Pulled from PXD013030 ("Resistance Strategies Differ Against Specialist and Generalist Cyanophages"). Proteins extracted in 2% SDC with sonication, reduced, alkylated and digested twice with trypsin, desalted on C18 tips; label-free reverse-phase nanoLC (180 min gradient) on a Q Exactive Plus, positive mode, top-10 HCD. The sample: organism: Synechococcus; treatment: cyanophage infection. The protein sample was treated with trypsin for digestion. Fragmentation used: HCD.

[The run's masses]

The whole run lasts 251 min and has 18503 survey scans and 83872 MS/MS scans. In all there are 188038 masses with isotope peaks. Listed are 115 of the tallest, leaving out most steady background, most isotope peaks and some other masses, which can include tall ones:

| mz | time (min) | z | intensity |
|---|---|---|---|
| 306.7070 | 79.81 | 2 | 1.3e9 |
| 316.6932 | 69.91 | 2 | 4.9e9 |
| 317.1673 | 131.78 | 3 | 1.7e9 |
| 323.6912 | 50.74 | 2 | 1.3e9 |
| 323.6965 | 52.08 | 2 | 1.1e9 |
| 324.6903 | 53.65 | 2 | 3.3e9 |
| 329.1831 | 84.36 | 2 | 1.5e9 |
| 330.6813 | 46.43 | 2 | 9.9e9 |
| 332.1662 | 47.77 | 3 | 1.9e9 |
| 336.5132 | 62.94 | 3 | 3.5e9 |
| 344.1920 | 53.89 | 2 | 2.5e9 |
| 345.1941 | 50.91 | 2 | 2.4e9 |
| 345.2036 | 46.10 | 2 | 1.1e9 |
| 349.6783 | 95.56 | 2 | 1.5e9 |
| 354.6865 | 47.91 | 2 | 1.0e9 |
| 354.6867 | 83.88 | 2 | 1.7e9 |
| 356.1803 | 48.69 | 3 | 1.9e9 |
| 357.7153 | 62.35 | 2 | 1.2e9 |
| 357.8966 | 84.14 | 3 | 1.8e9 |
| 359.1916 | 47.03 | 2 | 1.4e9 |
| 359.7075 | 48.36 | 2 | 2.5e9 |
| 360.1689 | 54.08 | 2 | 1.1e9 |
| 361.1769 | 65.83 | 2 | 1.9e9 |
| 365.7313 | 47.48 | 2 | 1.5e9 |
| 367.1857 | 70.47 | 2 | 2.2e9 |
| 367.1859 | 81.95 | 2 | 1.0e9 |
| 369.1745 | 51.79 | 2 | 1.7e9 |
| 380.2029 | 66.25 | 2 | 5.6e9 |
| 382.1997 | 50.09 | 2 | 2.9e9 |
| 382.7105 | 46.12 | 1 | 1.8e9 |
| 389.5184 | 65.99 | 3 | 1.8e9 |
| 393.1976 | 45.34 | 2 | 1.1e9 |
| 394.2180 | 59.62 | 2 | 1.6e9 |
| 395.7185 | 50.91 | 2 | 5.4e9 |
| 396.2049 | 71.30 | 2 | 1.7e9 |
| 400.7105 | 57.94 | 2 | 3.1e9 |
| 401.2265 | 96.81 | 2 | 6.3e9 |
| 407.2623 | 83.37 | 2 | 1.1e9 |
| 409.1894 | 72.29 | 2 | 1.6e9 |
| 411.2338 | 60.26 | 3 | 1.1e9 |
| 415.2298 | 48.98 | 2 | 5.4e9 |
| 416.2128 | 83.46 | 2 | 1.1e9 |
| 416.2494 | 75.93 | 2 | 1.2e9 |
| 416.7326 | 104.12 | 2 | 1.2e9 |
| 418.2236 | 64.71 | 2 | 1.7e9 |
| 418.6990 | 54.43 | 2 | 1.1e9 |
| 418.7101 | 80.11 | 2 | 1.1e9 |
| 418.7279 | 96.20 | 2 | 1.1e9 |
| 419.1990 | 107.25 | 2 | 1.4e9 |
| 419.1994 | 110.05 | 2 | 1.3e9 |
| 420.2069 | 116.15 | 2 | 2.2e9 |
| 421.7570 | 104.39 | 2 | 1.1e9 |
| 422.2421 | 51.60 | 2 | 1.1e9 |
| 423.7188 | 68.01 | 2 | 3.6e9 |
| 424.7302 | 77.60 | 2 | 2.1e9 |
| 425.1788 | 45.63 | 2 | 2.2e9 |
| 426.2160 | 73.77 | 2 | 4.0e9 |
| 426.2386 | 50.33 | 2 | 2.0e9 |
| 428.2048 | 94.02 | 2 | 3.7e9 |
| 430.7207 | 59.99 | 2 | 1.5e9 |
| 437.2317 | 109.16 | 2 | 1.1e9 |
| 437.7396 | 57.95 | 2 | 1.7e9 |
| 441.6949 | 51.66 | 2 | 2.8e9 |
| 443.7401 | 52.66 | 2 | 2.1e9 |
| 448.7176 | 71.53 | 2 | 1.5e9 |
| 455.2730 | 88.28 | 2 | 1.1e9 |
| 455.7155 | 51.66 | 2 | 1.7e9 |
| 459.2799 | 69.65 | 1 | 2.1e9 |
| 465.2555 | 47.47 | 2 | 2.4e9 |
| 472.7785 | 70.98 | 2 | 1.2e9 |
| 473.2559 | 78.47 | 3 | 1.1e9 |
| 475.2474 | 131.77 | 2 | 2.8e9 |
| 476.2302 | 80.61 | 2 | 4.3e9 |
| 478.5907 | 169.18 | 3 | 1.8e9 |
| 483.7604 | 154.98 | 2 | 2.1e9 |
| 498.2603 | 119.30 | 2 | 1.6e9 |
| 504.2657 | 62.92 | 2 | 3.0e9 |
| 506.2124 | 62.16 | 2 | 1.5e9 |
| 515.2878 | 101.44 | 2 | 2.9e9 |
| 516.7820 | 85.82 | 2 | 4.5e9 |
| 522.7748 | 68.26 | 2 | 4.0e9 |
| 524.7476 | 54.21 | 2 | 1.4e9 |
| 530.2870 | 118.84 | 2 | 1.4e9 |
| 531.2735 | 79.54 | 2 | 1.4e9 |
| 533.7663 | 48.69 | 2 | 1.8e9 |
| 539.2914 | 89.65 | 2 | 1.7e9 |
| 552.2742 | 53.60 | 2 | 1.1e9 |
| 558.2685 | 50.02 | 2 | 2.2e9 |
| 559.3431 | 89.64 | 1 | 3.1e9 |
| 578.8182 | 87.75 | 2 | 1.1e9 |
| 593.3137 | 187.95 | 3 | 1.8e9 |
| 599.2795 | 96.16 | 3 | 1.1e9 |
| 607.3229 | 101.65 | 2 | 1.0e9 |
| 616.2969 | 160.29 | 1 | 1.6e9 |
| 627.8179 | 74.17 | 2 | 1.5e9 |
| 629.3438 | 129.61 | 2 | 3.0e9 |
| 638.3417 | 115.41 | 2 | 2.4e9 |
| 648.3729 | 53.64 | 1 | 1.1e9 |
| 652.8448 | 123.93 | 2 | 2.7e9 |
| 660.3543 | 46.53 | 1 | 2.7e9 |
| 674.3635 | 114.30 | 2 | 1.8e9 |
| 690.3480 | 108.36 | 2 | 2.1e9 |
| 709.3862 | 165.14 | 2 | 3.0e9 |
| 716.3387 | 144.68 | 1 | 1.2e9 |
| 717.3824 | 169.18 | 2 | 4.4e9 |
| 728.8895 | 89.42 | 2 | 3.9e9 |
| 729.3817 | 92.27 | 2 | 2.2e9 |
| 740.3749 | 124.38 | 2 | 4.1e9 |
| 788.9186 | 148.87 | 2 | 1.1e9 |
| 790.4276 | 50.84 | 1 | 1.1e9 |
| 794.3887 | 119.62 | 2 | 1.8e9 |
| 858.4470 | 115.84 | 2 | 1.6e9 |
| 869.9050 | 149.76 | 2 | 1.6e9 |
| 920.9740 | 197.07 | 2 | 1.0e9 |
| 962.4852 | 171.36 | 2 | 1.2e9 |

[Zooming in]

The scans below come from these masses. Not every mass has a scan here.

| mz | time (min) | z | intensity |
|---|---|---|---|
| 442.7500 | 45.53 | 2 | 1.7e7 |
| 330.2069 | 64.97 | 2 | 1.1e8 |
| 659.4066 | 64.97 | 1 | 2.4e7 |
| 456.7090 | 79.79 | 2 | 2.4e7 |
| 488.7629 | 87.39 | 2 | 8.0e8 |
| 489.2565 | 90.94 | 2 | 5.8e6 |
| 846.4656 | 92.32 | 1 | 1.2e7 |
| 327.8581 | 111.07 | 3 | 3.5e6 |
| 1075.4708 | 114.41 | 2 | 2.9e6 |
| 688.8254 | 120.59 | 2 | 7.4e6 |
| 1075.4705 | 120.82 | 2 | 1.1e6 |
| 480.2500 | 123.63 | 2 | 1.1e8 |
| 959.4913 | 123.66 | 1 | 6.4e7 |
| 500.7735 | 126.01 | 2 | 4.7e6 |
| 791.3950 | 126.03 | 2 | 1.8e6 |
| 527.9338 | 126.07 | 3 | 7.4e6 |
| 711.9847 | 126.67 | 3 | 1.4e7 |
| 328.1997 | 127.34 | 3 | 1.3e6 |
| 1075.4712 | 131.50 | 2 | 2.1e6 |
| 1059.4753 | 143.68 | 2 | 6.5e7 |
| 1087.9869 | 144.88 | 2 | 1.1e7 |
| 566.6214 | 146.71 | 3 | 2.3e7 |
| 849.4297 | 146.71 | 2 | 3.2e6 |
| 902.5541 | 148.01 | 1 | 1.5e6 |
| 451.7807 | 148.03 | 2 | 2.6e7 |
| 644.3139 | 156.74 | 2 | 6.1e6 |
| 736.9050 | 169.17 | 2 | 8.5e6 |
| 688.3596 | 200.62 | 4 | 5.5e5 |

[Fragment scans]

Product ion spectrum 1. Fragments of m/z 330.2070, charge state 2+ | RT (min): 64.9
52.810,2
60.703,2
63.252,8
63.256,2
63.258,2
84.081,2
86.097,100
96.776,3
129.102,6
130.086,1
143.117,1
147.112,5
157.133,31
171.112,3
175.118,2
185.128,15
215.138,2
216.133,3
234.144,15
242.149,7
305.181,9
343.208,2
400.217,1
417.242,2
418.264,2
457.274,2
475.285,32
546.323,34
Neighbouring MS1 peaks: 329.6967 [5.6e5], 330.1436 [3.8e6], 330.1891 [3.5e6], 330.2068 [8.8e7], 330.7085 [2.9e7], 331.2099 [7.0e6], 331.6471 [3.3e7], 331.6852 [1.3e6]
Candidate sequences: {"LAGLASK": "very strong"}
Interpreted peaks:
  84.081 imm. K-NH3
  86.097 imm. L/I
  129.102 y1-H2O
  130.086 y1-NH3
  143.117 internal GL-CO
  147.112 y1
  157.133 a2
  171.112 internal GL
  185.128 b2
  216.133 y2-H2O
  234.144 y2
  242.149 b3
  305.181 y3
  418.264 y4
  457.274 y5-H2O
  475.285 y5
  546.323 y6

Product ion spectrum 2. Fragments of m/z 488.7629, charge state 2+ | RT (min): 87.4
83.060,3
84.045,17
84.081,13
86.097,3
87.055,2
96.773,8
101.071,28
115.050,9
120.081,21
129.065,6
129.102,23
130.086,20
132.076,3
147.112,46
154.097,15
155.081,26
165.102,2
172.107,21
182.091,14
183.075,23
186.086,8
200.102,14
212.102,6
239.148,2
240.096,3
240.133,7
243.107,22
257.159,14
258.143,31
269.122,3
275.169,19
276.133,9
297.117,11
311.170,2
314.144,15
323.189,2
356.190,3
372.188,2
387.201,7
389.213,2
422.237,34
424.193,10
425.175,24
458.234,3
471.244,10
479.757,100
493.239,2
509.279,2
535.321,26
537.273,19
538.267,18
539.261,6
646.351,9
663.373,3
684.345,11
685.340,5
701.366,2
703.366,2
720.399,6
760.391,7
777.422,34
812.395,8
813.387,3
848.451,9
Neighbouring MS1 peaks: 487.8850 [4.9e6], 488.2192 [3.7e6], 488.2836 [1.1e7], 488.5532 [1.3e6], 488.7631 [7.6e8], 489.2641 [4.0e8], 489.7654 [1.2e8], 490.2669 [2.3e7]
Candidate sequences: {"QAGGQLFQK": "very strong"}
Interpreted peaks:
  84.045 imm. Q-NH3
  84.081 imm. K-NH3
  86.097 imm. L/I
  87.055 internal GG-CO
  101.071 a1
  115.050 internal GG
  120.081 imm. F
  129.065 internal AG
  129.102 y1-H2O
  130.086 y1-NH3
  147.112 y1
  172.107 a2
  182.091 b2-H2O
  183.075 b2-NH3
  186.086 internal GQ
  200.102 b2
  240.096 b3-NH3
  243.107 internal GGQ
  257.159 y2-H2O
  258.143 y2-NH3
  275.169 y2
  276.133 internal FQ
  297.117 b4-NH3
  314.144 b4
  356.190 internal GGQL
  389.213 y7^2+
  422.237 y3
  424.193 b5-H2O
  425.175 b5-NH3
  479.757 parent-H2O^2+
  535.321 y4
  537.273 b6-H2O
  646.351 y5-NH3
  663.373 y5
  684.345 b7-H2O
  703.366 y6-NH3
  720.399 y6
  760.391 y7-NH3
  777.422 y7
  812.395 b8-H2O
  813.387 b8-NH3
  848.451 y8

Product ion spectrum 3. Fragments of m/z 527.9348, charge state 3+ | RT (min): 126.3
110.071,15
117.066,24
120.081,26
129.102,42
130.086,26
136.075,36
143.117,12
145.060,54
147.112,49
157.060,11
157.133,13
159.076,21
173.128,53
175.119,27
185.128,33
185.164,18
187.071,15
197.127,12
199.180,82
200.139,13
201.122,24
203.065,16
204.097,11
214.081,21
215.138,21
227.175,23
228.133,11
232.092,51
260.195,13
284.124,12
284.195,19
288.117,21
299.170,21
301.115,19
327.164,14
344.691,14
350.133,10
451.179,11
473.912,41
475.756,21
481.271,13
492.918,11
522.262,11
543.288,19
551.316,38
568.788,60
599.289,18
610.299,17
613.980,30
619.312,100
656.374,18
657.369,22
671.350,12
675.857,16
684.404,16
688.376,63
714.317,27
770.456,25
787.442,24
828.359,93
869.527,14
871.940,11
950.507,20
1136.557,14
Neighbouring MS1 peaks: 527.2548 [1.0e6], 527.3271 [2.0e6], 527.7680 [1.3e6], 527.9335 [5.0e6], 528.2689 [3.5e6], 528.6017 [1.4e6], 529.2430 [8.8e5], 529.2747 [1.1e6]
Candidate sequences: {"SGSLTGEYVHGAYLK": "very strong"}
Interpreted peaks:
  110.071 imm. H
  117.066 a2
  129.102 y1-H2O
  130.086 y1-NH3
  136.075 imm. Y
  145.060 b2
  147.112 y1
  159.076 internal TG
  173.128 internal SL-CO
  187.071 internal GE
  197.127 internal LT-H2O
  201.122 internal SL
  204.097 a3
  214.081 b3-H2O
  215.138 internal LT
  232.092 b3
  260.195 y2
  288.117 internal TGE
  327.164 b4-H2O
  344.691 y6^2+
  350.133 internal GEY
  451.179 internal TGEY
  475.756 y8^2+
  522.262 parent-NH3^3+
  551.316 y5
  568.788 y10^2+
  619.312 y11^2+
  671.350 y6-NH3
  675.857 y12^2+
  688.376 y6
  787.442 y7
  950.507 y8

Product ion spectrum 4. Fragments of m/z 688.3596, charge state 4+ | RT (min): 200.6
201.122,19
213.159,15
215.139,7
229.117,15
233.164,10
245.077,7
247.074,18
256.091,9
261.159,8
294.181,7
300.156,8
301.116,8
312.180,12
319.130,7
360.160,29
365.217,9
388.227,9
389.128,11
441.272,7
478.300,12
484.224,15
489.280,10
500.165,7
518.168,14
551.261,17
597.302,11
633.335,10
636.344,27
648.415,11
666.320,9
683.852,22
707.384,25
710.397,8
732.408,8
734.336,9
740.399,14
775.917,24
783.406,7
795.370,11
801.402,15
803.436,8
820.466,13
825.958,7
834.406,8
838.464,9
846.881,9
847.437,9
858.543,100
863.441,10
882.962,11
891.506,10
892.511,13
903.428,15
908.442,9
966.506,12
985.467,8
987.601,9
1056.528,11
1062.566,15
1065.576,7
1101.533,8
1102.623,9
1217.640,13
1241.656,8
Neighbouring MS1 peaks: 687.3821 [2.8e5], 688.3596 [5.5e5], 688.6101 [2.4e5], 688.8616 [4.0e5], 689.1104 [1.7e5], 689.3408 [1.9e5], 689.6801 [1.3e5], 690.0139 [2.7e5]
Candidate sequences: {"VETK(+57.02)NTAGQDVALTAEVQQLLGDHR": "weak", "(+57.02)-VETKNTAGQDVALTAEVQQLLGDHR": "very weak"}
Interpreted peaks for the leading candidate:
  201.122 a2
  229.117 b2
  300.156 internal AEV
  312.180 y2
  484.224 y4
  551.261 b10^2+
  597.302 y5
  633.335 y11^2+
  683.852 y12^2+
  710.397 y6
  740.399 y13^2+
  775.917 y14^2+
  783.406 b7-H2O
  801.402 b7
  834.406 b16-H2O^2+
  838.464 y7
  882.962 y16^2+
  966.506 y8
  1065.576 y9
  1101.533 b10

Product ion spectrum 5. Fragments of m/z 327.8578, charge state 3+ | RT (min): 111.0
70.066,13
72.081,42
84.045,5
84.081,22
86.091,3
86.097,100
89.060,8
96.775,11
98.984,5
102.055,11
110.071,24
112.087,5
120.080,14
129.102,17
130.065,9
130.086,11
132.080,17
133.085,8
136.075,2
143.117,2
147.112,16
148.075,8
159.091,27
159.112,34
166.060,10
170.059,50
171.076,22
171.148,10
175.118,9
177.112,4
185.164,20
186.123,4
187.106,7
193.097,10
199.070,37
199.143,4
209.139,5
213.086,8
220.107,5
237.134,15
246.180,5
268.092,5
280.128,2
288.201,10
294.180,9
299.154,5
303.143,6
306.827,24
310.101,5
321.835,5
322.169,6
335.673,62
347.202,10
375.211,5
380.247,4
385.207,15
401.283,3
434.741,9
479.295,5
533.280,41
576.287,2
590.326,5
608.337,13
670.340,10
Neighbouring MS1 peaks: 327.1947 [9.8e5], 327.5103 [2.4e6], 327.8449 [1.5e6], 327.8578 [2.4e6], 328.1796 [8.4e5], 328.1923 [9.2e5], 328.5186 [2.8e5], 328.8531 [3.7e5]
Candidate sequences: {"LVVHWTAR": "very strong"}
Interpreted peaks:
  72.081 imm. V
  86.097 imm. L/I
  110.071 imm. H
  112.087 imm. R-NH3
  159.091 imm. W
  171.148 internal VV-CO
  175.118 y1
  185.164 a2
  199.143 internal VV
  209.139 internal VH-CO
  237.134 internal VH
  335.673 y5^2+
  347.202 y3
  385.207 y6^2+
  434.741 y7^2+
  533.280 y4
  670.340 y5

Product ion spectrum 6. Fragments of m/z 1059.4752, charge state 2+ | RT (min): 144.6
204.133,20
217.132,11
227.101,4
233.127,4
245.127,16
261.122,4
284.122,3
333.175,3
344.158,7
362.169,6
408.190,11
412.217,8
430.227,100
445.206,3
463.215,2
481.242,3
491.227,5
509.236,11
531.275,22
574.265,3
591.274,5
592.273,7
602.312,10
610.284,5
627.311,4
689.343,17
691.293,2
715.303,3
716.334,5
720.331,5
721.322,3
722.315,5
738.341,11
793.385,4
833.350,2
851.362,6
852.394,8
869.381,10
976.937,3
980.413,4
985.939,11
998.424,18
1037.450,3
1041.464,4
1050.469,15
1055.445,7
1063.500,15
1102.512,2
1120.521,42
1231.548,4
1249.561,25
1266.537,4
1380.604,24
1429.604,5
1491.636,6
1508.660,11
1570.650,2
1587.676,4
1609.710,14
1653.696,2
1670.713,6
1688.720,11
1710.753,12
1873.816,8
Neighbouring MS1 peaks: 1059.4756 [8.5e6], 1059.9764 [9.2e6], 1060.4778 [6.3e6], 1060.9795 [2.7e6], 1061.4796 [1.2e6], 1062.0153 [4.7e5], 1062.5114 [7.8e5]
Candidate sequences: {"FPYTTQMEGPNYSATPEGK": "very strong"}
Interpreted peaks:
  204.133 y2
  217.132 a2
  227.101 internal PE
  233.127 internal PY-CO
  245.127 b2
  261.122 internal PY
  284.122 internal EGP
  333.175 y3
  344.158 internal PYT-H2O
  362.169 internal PYT
  408.190 b3
  412.217 y4-H2O
  430.227 y4
  463.215 internal PYTT
  481.242 a4
  491.227 b4-H2O
  509.236 b4
  531.275 y5
  591.274 internal PYTTQ
  592.273 b5-H2O
  602.312 y6
  610.284 b5
  689.343 y7
  720.331 b6-H2O
  721.322 b6-NH3
  722.315 internal PYTTQM
  738.341 b6
  869.381 b7
  976.937 y18-H2O^2+
  980.413 b8-H2O
  985.939 y18^2+
  998.424 b8
  1050.469 parent-H2O^2+
  1055.445 b9
  1063.500 y10
  1102.512 y11-H2O
  1120.521 y11
  1231.548 y12-H2O
  1249.561 y12
  1266.537 b11
  1380.604 y13
  1429.604 b12
  1491.636 y14-NH3
  1508.660 y14
  1570.650 b14-NH3
  1587.676 b14
  1609.710 y15
  1670.713 b15-H2O
  1688.720 b15
  1710.753 y16
  1873.816 y17

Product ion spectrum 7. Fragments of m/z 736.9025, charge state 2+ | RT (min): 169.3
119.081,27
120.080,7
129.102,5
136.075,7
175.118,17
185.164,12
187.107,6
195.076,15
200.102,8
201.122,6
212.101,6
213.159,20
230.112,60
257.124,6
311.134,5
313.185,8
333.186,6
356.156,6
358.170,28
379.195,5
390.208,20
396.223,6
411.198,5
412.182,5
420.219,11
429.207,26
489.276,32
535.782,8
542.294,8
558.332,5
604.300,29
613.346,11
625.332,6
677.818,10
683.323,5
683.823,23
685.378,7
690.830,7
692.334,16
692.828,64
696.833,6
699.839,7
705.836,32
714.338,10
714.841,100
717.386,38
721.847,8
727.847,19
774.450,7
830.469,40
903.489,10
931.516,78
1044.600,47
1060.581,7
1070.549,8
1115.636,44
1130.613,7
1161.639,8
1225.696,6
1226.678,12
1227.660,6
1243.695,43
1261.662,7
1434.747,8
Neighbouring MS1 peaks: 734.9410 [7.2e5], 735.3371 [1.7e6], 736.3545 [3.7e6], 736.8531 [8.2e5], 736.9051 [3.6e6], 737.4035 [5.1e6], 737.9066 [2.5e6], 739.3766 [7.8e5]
Candidate sequences: {"TQQALTLLDVGTGR": "very strong"}
Interpreted peaks:
  175.118 y1
  200.102 internal QA
  212.101 b2-H2O
  230.112 b2
  257.124 internal QQ
  313.185 internal QAL
  333.186 y3
  358.170 b3
  390.208 y4
  411.198 b4-H2O
  412.182 b4-NH3
  429.207 b4
  489.276 y5
  542.294 b5
  604.300 y6
  613.346 y12-H2O^2+
  625.332 b6-H2O
  717.386 y7
  830.469 y8
  931.516 y9
  1044.600 y10
  1115.636 y11
  1226.678 y12-NH3
  1243.695 y12

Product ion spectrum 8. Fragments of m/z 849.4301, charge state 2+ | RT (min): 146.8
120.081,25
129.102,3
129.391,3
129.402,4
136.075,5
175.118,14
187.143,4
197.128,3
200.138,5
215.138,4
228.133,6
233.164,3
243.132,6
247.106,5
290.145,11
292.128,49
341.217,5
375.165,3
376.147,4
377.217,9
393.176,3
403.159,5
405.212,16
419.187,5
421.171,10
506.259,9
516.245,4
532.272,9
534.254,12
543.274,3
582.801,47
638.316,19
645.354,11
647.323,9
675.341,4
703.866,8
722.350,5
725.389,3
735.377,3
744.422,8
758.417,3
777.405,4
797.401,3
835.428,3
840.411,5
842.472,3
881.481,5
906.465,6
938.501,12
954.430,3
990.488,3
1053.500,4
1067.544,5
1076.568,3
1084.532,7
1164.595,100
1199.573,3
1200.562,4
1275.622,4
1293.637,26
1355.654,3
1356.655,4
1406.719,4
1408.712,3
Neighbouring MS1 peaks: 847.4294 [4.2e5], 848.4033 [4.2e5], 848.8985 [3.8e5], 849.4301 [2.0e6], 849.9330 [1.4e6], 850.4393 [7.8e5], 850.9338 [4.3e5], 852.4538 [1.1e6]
Candidate sequences: {"SGFIEPEGHVILEDR": "very strong"}
Interpreted peaks:
  120.081 imm. F
  175.118 y1
  215.138 internal IE-CO
  243.132 internal IE
  290.145 y2
  292.128 b3
  377.217 a4
  405.212 b4
  419.187 y3
  506.259 a5
  516.245 b5-H2O
  532.272 y4
  534.254 b5
  582.801 y10^2+
  638.316 y11-H2O^2+
  645.354 y5
  647.323 y11^2+
  703.866 y12^2+
  744.422 y6
  777.405 y13^2+
  797.401 y14-NH3^2+
  881.481 y7
  938.501 y8
  954.430 b9
  1053.500 b10
  1067.544 y9
  1164.595 y10
  1275.622 y11-H2O
  1293.637 y11
  1406.719 y12
  1408.712 b13

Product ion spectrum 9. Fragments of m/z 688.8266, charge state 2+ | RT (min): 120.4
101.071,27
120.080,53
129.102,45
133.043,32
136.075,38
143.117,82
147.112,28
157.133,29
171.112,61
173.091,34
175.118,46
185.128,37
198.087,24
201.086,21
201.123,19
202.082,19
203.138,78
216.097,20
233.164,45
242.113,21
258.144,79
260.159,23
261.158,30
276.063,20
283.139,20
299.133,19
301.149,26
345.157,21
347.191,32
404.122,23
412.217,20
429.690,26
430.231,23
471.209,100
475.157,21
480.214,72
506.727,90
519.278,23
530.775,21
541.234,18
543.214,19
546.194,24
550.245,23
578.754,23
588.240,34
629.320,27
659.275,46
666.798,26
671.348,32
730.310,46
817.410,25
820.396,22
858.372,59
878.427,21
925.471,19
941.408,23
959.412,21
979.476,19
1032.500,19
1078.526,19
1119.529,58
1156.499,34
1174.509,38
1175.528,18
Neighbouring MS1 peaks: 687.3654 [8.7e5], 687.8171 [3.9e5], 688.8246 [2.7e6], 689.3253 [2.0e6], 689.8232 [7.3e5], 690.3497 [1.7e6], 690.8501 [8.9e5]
Candidate sequences: {"LAC(+57.02)DQAAQTASGLA": "very strong"}
Interpreted peaks:
  101.071 imm. Q
  133.043 imm. C(cam)
  157.133 a2
  185.128 b2
  198.087 internal ASG-H2O
  203.138 y2
  216.097 internal ASG
  258.144 internal SGL
  260.159 y3
  283.139 internal AQT-H2O
  301.149 internal AQT
  345.157 b3
  347.191 y4
  404.122 internal C(+57.02)DQ
  475.157 internal AC(+57.02)DQ
  519.278 y6
  588.240 b5
  629.320 y7-H2O
  659.275 b6
  730.310 b7
  858.372 b8
  941.408 b9-H2O
  959.412 b9
  1032.500 y11
  1156.499 b12-H2O
  1174.509 b12

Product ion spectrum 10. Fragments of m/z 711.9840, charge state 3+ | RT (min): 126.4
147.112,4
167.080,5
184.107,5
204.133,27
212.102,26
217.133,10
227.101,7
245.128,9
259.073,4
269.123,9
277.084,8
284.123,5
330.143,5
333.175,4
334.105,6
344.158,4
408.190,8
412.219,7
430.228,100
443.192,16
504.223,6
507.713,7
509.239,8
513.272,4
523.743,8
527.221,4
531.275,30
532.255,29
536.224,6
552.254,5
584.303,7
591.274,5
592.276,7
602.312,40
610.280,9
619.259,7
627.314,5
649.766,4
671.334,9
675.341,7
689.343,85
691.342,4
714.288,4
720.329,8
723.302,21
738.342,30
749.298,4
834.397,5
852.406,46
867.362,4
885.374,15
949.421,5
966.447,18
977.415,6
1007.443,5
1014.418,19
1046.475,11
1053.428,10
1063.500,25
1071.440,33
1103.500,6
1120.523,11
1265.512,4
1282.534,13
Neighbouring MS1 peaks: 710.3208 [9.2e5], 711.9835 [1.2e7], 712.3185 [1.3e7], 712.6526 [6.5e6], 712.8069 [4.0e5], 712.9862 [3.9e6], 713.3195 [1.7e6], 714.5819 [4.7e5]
Compared with scan 6, the neutral mass is about 15.99 Da heavier. The peaks in common include that scan's y2, y3, y4, y5, y6, y7, y10 and y11. Moved by the same mass: that scan's b7 to 885.374, b8 to 1014.418, b9 to 1071.440, b11 to 1282.534.
Candidate sequences: {"FPYTTQM(+15.99)EGPNYSATPEGK": "moderate", "PFYTTQM(+15.99)EGPNYSATPEGK": "very weak"}
Interpreted peaks for the leading candidate:
  147.112 y1
  184.107 internal PN-CO
  204.133 y2
  212.102 internal PN
  217.133 a2
  227.101 internal PE
  245.128 b2
  259.073 internal M(+15.99)E-H2O
  269.123 internal GPN
  277.084 internal M(+15.99)E
  284.123 internal EGP
  333.175 y3
  334.105 internal M(+15.99)EG
  408.190 b3
  412.219 y4-H2O
  430.228 y4
  509.239 b4
  523.743 y10-NH3^2+
  531.275 y5
  532.255 y10^2+
  552.254 y11-NH3^2+
  584.303 y6-H2O
  591.274 internal PYTTQ
  592.276 b5-H2O
  602.312 y6
  610.280 b5
  671.334 y7-H2O
  689.343 y7
  720.329 b6-H2O
  738.342 b6
  834.397 y8-H2O
  852.406 y8
  867.362 b7-H2O
  885.374 b7
  949.421 y9-NH3
  966.447 y9
  1007.443 b9-CH4SO
  1014.418 b8
  1046.475 y10-NH3
  1053.428 b9-H2O
  1063.500 y10
  1071.440 b9
  1103.500 y11-NH3
  1120.523 y11
  1265.512 b11-NH3
  1282.534 b11

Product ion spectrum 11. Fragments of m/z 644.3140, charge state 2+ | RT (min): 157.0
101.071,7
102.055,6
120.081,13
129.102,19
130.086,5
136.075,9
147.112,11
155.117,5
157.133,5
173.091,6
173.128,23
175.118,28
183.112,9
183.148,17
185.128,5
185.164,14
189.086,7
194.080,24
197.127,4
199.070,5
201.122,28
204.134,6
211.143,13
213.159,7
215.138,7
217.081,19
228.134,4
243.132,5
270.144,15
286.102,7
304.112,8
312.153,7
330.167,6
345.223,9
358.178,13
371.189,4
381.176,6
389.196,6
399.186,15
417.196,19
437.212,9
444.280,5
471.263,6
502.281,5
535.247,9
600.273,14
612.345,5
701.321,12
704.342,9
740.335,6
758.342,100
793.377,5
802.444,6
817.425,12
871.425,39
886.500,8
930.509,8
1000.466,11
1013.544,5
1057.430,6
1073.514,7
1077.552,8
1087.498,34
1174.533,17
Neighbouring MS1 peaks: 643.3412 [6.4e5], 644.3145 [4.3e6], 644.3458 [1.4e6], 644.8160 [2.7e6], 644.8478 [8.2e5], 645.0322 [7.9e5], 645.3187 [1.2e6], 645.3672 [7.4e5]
Candidate sequences: {"LSSEIGTYFDR": "very strong"}
Interpreted peaks:
  102.055 imm. E
  120.081 imm. F
  136.075 imm. Y
  173.128 a2
  175.118 y1
  183.112 b2-H2O
  189.086 internal SE-CO
  199.070 internal SE-H2O
  201.122 b2
  215.138 internal EI-CO
  217.081 internal SE
  243.132 internal EI
  270.144 b3-H2O
  286.102 internal SSE-H2O
  304.112 internal SSE
  312.153 internal SEI-H2O
  330.167 internal SEI
  399.186 b4-H2O
  417.196 b4
  437.212 y3
  535.247 y9-H2O^2+
  600.273 y4
  701.321 y5
  740.335 y6-H2O
  758.342 y6
  871.425 y7
  1000.466 y8
  1087.498 y9
  1174.533 y10

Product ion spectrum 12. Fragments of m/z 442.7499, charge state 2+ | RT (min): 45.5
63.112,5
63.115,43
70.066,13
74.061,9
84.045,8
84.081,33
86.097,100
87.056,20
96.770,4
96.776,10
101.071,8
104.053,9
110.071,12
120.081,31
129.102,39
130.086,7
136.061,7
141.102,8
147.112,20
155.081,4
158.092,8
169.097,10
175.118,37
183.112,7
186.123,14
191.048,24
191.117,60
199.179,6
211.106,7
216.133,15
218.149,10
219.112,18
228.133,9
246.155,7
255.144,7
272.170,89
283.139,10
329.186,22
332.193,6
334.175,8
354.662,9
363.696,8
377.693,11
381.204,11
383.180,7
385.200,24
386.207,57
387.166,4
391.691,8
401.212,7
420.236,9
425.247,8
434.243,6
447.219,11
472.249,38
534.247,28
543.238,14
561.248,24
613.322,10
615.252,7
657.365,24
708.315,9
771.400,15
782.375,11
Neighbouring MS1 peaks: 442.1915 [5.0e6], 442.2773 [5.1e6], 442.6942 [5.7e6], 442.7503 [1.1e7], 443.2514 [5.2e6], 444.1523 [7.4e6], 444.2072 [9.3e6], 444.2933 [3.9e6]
Candidate sequences: {"INK(+57.02)AEPR": "strong"}
Interpreted peaks:
  70.066 imm. P
  84.045 imm. E-H2O
  86.097 imm. L/I
  87.056 imm. N
  158.092 y1-NH3
  175.118 y1
  211.106 b2-NH3
  228.133 b2
  255.144 y2-NH3
  272.170 y2
  329.186 y5^2+
  377.693 y6-NH3^2+
  386.207 y6^2+
  401.212 y3
  472.249 y4
  613.322 b5
  657.365 y5
  771.400 y6

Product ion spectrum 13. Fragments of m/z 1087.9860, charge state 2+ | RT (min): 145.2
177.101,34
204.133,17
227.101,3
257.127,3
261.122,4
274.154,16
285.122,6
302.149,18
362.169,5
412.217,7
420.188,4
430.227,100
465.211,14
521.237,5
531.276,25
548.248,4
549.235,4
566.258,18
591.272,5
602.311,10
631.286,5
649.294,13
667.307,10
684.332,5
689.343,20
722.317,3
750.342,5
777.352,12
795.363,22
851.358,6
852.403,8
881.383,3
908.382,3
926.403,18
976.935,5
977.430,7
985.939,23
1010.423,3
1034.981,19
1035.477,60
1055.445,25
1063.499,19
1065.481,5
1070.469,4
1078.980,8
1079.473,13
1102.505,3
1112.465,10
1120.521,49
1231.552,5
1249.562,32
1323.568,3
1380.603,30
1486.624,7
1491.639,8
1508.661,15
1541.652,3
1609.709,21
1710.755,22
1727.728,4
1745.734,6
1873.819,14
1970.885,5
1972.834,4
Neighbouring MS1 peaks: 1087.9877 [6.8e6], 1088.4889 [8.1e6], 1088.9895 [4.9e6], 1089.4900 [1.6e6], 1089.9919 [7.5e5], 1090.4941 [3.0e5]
Relative to scan 6, this peptide measures about 57.02 Da heavier. Shared peaks include that scan's y11, y12, y13, y14, y15, y16, y17 and y18^2+. Shifted by that mass: that scan's b2 to 302.149, b3 to 465.211, b4 to 566.258, b5 to 667.307, b6 to 795.363.
Candidate sequences: {"(+57.02)-FPYTTQMEGPNYSATPEGK": "moderate"}
Interpreted peaks:
  177.101 a1
  204.133 y2
  227.101 internal PE
  261.122 internal PY
  274.154 a2
  302.149 b2
  362.169 internal PYT
  412.217 y4-H2O
  430.227 y4
  465.211 b3
  531.276 y5
  548.248 b4-H2O
  566.258 b4
  591.272 internal PYTTQ
  602.311 y6
  649.294 b5-H2O
  667.307 b5
  689.343 y7
  722.317 internal PYTTQM
  777.352 b6-H2O
  795.363 b6
  852.403 y8
  926.403 b7
  976.935 y18-H2O^2+
  977.430 y18-NH3^2+
  985.939 y18^2+
  1055.445 b8
  1063.499 y10
  1078.980 parent-H2O^2+
  1079.473 parent-NH3^2+
  1102.505 y11-H2O
  1112.465 b9
  1120.521 y11
  1231.552 y12-H2O
  1249.562 y12
  1323.568 b11
  1380.603 y13
  1486.624 b12
  1491.639 y14-NH3
  1508.661 y14
  1609.709 y15
  1710.755 y16
  1727.728 b15-H2O
  1745.734 b15
  1873.819 y17
  1970.885 y18

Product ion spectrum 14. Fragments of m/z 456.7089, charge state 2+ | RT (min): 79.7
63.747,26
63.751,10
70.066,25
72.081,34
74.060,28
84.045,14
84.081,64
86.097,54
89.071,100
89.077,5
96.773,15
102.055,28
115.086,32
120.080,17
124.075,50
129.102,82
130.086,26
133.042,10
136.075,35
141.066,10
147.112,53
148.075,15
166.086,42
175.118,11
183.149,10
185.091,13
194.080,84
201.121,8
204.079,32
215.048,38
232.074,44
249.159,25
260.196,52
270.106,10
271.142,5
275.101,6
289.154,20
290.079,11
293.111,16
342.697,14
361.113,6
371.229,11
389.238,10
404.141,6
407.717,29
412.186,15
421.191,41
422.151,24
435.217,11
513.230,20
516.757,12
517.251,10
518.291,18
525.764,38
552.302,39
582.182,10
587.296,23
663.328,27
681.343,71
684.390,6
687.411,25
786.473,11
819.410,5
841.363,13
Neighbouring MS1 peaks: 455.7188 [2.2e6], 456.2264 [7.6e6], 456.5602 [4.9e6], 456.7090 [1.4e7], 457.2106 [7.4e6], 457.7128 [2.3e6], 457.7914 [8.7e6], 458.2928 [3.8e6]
Candidate sequences: {"AC(+57.02)EYEIK": "very strong"}
Interpreted peaks:
  84.045 imm. E-H2O
  84.081 imm. K-NH3
  86.097 imm. L/I
  102.055 imm. E
  129.102 y1-H2O
  130.086 y1-NH3
  133.042 imm. C(cam)
  136.075 imm. Y
  147.112 y1
  204.079 a2
  232.074 b2
  260.196 y2
  361.113 b3
  371.229 y3-H2O
  389.238 y3
  404.141 internal EYE-H2O
  412.186 y6-H2O^2+
  421.191 y6^2+
  422.151 internal EYE
  552.302 y4
  582.182 internal C(+57.02)EYE
  663.328 y5-H2O
  681.343 y5

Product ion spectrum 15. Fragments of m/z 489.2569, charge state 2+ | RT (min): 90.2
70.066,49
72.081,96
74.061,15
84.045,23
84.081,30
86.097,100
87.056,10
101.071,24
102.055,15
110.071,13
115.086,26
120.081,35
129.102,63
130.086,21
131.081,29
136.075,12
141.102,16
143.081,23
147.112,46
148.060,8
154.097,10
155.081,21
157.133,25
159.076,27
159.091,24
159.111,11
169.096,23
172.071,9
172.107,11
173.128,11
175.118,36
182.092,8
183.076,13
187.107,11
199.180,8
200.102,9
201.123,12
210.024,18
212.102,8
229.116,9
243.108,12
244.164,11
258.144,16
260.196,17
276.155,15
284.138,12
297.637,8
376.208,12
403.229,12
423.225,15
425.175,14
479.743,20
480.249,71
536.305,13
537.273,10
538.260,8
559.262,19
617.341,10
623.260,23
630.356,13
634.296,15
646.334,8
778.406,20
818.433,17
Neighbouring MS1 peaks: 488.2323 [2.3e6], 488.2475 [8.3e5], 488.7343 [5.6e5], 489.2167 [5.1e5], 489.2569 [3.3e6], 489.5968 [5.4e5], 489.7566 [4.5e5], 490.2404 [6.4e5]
Relative to scan 2, this peptide measures about 0.99 Da heavier. The peaks in common include that scan's b2 and y1. Moved by the same mass: scan 2's y2 to 276.155, y3 to 423.225, y4 to 536.305, y7 to 778.406.
Candidate sequences: {"QAGGQLFQ(+0.98)K": "very strong"}
Interpreted peaks:
  84.045 imm. Q-NH3
  84.081 imm. K-NH3
  86.097 imm. L/I
  101.071 a1
  120.081 imm. F
  129.102 y1-H2O
  130.086 y1-NH3
  147.112 y1
  172.107 a2
  182.092 b2-H2O
  183.076 b2-NH3
  200.102 b2
  243.108 internal GGQ
  258.144 y2-H2O
  276.155 y2
  423.225 y3
  425.175 b5-NH3
  480.249 parent-H2O^2+
  536.305 y4
  537.273 b6-H2O
  538.260 b6-NH3
  778.406 y7

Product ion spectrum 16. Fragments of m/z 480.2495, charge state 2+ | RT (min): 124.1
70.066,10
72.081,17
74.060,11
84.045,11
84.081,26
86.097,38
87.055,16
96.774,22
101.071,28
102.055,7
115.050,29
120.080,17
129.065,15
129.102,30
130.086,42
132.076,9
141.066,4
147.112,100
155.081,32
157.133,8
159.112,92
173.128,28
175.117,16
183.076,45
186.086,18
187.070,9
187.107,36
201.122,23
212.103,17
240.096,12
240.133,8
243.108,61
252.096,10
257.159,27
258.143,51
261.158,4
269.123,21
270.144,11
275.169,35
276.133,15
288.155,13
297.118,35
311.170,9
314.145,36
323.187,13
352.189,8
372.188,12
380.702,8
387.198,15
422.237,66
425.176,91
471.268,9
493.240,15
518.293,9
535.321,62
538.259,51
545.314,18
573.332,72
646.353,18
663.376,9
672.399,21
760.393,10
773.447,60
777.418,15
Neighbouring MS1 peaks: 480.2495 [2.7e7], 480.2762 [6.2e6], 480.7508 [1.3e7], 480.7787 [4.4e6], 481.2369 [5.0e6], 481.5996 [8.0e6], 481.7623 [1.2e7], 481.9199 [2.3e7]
Compared with scan 2, the neutral mass is about 17.03 Da lighter. Recurring here: scan 2's y1, y2, y3, y4, y5 and y7. Moved by the same mass: scan 2's b2 to 183.076, b4 to 297.118.
Candidate sequences: {"(-17.03)-QAGGQLFQK": "very strong"}
Interpreted peaks:
  84.045 a1
  84.081 imm. K-NH3
  86.097 imm. L/I
  87.055 internal GG-CO
  101.071 imm. Q
  115.050 internal GG
  120.080 imm. F
  129.065 internal AG
  129.102 y1-H2O
  130.086 y1-NH3
  147.112 y1
  155.081 a2
  183.076 b2
  186.086 internal GQ
  212.103 a3
  240.096 b3
  243.108 internal GGQ
  257.159 y2-H2O
  258.143 y2-NH3
  261.158 internal LF
  269.123 a4
  275.169 y2
  276.133 internal FQ
  297.118 b4
  314.145 internal AGGQ
  352.189 y6-NH3^2+
  380.702 y7-NH3^2+
  422.237 y3
  425.176 b5
  518.293 y4-NH3
  535.321 y4
  538.259 b6
  646.353 y5-NH3
  663.376 y5
  760.393 y7-NH3
  777.418 y7
Further peaks fit a co-eluting peptide: SVTVGELVR (2+), giving y1 175.117, b2 187.107, b3 288.155, y5 573.332, y6 672.399, y7 773.447

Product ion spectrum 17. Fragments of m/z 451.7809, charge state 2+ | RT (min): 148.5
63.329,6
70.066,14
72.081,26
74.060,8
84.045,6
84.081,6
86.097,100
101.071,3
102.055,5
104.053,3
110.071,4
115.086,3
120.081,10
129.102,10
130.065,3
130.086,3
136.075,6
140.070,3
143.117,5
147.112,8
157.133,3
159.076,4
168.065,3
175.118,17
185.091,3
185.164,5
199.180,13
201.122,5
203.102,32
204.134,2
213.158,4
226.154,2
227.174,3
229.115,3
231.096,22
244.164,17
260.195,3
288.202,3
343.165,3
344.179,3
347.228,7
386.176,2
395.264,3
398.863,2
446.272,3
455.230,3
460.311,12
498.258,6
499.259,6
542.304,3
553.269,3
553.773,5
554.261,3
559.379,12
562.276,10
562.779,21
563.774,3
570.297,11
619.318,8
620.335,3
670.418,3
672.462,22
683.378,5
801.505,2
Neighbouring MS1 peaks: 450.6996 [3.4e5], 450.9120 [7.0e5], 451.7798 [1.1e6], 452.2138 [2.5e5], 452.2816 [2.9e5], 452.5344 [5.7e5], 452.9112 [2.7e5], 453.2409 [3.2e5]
Candidate sequences: {"TELVLSLK": "very strong"}
Interpreted peaks:
  72.081 imm. V
  74.060 a1
  84.045 imm. E-H2O
  84.081 imm. K-NH3
  86.097 imm. L/I
  102.055 imm. E
  129.102 y1-H2O
  130.086 y1-NH3
  147.112 y1
  185.164 internal LV-CO
  201.122 internal LS
  203.102 a2
  213.158 internal LV
  231.096 b2
  260.195 y2
  344.179 b3
  347.228 y3
  460.311 y4
  559.379 y5
  672.462 y6
  801.505 y7

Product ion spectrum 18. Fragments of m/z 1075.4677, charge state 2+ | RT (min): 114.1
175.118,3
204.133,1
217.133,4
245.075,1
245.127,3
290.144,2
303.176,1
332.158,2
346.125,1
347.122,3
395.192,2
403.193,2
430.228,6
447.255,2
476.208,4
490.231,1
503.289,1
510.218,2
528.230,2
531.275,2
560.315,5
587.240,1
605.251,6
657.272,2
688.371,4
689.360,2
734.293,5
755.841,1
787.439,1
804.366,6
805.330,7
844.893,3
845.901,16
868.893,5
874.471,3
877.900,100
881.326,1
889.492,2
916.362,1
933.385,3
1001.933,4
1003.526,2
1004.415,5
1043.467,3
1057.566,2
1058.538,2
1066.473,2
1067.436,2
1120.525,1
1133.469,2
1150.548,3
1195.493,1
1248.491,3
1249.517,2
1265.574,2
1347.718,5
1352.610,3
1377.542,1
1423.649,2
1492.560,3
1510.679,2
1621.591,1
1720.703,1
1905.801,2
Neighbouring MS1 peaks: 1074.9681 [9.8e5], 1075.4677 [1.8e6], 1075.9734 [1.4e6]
Candidate sequences: {"FPYTTQM(+31.99)EGPNYSATPEGK": "weak"}
Interpreted peaks:
  204.133 y2
  217.133 a2
  245.127 b2
  430.228 y4
  531.275 y5
  1001.933 y18^2+
  1120.525 y11
  1720.703 b15
  1905.801 y17

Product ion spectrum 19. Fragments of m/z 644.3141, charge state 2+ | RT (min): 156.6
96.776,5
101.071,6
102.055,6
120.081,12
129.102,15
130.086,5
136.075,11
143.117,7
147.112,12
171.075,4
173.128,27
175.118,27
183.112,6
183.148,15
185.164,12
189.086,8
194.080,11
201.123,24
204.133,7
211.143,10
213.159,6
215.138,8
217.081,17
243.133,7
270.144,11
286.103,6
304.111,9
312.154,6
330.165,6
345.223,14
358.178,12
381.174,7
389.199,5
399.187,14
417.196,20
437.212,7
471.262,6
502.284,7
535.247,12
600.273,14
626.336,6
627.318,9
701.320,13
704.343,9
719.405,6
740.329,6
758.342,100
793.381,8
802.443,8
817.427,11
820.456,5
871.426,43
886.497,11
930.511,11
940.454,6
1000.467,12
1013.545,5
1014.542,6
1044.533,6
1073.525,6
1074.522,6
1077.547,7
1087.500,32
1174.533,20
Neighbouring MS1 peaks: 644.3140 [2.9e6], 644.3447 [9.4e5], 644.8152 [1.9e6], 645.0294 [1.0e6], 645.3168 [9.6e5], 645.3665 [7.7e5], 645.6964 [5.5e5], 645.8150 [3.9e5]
The same precursor as scan 11 and at about the same time. Recurring here: that scan's y3, y4, y5, y6, y7, y8, y9 and y10.
Candidate sequences: {"LSSEIGTYFDR": "very strong"}
Interpreted peaks:
  102.055 imm. E
  120.081 imm. F
  136.075 imm. Y
  173.128 a2
  175.118 y1
  183.112 b2-H2O
  189.086 internal SE-CO
  201.123 b2
  215.138 internal EI-CO
  217.081 internal SE
  243.133 internal EI
  270.144 b3-H2O
  286.103 internal SSE-H2O
  304.111 internal SSE
  312.154 internal SEI-H2O
  330.165 internal SEI
  389.199 a4
  399.187 b4-H2O
  417.196 b4
  437.212 y3
  535.247 y9-H2O^2+
  600.273 y4
  701.320 y5
  740.329 y6-H2O
  758.342 y6
  871.426 y7
  1000.467 y8
  1087.500 y9
  1174.533 y10

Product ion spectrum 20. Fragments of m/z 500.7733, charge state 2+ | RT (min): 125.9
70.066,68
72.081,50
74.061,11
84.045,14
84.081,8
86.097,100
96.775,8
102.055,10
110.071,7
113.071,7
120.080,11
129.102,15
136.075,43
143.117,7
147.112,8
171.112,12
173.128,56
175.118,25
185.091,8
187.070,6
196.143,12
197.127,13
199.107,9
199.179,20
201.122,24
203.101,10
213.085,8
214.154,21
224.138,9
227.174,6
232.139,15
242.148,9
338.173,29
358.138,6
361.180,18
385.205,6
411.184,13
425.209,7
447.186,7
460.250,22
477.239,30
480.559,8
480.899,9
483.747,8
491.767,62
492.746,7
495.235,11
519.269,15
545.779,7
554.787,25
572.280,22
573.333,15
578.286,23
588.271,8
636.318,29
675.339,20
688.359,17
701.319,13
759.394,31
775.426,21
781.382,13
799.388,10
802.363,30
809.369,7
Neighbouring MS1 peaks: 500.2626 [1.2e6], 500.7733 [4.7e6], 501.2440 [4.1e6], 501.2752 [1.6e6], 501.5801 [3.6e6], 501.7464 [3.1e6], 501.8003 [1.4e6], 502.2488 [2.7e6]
Candidate sequences: {"QLADLVEGR": "very strong"}
Interpreted peaks:
  72.081 imm. V
  84.045 imm. E-H2O
  86.097 imm. L/I
  102.055 imm. E
  175.118 y1
  214.154 a2
  224.138 b2-H2O
  232.139 y2
  242.148 b2
  361.180 y3
  411.184 b4-NH3
  460.250 y4
  491.767 parent-H2O^2+
  573.333 y5
  688.359 y6
  759.394 y7

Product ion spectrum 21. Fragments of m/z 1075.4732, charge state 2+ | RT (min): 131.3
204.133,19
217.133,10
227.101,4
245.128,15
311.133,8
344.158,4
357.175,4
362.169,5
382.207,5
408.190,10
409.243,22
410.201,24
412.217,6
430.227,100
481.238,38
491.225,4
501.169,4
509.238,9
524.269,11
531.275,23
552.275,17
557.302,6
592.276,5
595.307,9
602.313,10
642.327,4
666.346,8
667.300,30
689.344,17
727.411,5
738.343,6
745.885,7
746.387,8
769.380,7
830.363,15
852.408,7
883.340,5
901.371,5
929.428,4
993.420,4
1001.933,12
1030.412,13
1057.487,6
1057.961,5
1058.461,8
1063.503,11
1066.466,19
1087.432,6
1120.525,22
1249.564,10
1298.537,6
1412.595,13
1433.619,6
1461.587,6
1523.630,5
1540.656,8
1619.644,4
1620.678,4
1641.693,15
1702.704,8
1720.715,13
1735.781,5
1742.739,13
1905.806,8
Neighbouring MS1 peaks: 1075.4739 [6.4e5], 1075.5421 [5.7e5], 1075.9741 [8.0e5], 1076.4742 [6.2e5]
Against scan 6, this peptide measures about 32.00 Da heavier. The peaks in common include that scan's y2, y4, y5, y6, y7, y10, y11 and y12. Shifted by that mass: that scan's b7 to 901.371, b8 to 1030.412, b9 to 1087.432, b11 to 1298.537, b12 to 1461.587.
Candidate sequences: {"FPYTTQM(+31.99)EGPNYSATPEGK": "strong"}
Interpreted peaks:
  204.133 y2
  217.133 a2
  227.101 internal PE
  245.128 b2
  344.158 internal PYT-H2O
  357.175 internal SATP
  362.169 internal PYT
  408.190 b3
  412.217 y4-H2O
  430.227 y4
  491.225 b4-H2O
  509.238 b4
  531.275 y5
  592.276 b5-H2O
  602.313 y6
  689.344 y7
  738.343 b6
  852.408 y8
  901.371 b7
  993.420 y18-NH3^2+
  1001.933 y18^2+
  1030.412 b8
  1063.503 y10
  1066.466 parent-H2O^2+
  1087.432 b9
  1120.525 y11
  1249.564 y12
  1298.537 b11
  1412.595 y13
  1461.587 b12
  1523.630 y14-NH3
  1540.656 y14
  1641.693 y15
  1702.704 b15-H2O
  1720.715 b15
  1742.739 y16
  1905.806 y17

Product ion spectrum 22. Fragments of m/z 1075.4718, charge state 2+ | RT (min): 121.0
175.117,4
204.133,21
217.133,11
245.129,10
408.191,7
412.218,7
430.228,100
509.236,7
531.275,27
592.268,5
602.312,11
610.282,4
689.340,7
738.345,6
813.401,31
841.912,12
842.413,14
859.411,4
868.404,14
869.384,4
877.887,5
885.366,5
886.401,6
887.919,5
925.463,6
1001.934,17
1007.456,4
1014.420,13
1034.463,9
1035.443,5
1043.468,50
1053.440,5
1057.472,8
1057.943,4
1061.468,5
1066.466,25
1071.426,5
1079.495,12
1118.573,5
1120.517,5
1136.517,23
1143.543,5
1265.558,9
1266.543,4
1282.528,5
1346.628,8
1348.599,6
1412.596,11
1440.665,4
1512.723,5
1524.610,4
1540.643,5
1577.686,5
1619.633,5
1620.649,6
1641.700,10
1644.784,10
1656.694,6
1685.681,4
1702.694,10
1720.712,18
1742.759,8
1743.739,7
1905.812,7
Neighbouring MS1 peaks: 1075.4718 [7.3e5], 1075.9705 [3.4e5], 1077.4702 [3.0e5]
Candidate sequences: none found

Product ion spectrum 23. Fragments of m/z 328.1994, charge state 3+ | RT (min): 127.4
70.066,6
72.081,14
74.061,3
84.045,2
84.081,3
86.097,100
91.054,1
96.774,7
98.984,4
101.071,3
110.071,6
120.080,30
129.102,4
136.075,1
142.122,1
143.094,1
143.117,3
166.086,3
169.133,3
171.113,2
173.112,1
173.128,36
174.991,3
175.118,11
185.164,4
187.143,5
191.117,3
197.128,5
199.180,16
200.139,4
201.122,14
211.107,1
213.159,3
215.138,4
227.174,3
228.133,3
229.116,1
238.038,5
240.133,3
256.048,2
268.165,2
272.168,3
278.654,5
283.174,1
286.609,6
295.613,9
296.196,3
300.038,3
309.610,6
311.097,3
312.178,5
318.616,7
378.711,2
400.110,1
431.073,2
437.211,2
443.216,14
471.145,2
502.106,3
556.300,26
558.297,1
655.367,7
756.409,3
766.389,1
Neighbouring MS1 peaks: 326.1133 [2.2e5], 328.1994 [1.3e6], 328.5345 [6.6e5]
Candidate sequences: {"LLTVLMHR": "very strong"}
Interpreted peaks:
  72.081 imm. V
  74.061 imm. T
  86.097 imm. L/I
  110.071 imm. H
  173.128 internal TV-CO
  175.118 y1
  185.164 internal VL-CO
  187.143 internal LT-CO
  197.128 internal LT-H2O
  199.180 a2
  201.122 internal TV
  213.159 internal VL
  215.138 internal LT
  227.174 b2
  278.654 y4^2+
  312.178 y2
  378.711 y6^2+
  443.216 y3
  556.300 y4
  655.367 y5
  756.409 y6

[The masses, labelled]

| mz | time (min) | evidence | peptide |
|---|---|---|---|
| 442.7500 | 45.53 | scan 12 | INK(+57.02)AEPR |
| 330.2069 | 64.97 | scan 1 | LAGLASK |
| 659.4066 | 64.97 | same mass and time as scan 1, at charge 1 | LAGLASK |
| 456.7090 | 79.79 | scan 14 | AC(+57.02)EYEIK |
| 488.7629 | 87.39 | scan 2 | QAGGQLFQK |
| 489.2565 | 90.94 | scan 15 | QAGGQLFQ(+0.98)K |
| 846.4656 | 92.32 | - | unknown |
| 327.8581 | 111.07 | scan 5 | LVVHWTAR |
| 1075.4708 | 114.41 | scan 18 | FPYTTQM(+31.99)EGPNYSATPEGK (only a guess) |
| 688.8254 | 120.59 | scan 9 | LAC(+57.02)DQAAQTASGLA |
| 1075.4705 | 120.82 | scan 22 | unknown |
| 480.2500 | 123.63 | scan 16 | (-17.03)-QAGGQLFQK |
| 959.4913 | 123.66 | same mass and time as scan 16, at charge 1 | (-17.03)-QAGGQLFQK |
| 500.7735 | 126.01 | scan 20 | QLADLVEGR |
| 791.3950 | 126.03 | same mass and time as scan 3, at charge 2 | SGSLTGEYVHGAYLK |
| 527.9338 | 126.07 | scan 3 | SGSLTGEYVHGAYLK |
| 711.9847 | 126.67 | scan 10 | FPYTTQM(+15.99)EGPNYSATPEGK (uncertain) |
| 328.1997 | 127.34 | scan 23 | LLTVLMHR |
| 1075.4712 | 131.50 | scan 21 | FPYTTQM(+31.99)EGPNYSATPEGK |
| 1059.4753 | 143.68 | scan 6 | FPYTTQMEGPNYSATPEGK |
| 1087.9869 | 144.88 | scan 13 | (+57.02)-FPYTTQMEGPNYSATPEGK (uncertain) |
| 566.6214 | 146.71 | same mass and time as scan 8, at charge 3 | SGFIEPEGHVILEDR |
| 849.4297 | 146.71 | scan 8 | SGFIEPEGHVILEDR |
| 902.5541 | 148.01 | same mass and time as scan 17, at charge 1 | TELVLSLK |
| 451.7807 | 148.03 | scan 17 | TELVLSLK |
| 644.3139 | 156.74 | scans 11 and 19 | LSSEIGTYFDR |
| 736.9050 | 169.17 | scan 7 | TQQALTLLDVGTGR |
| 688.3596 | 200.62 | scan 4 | VETK(+57.02)NTAGQDVALTAEVQQLLGDHR (uncertain) |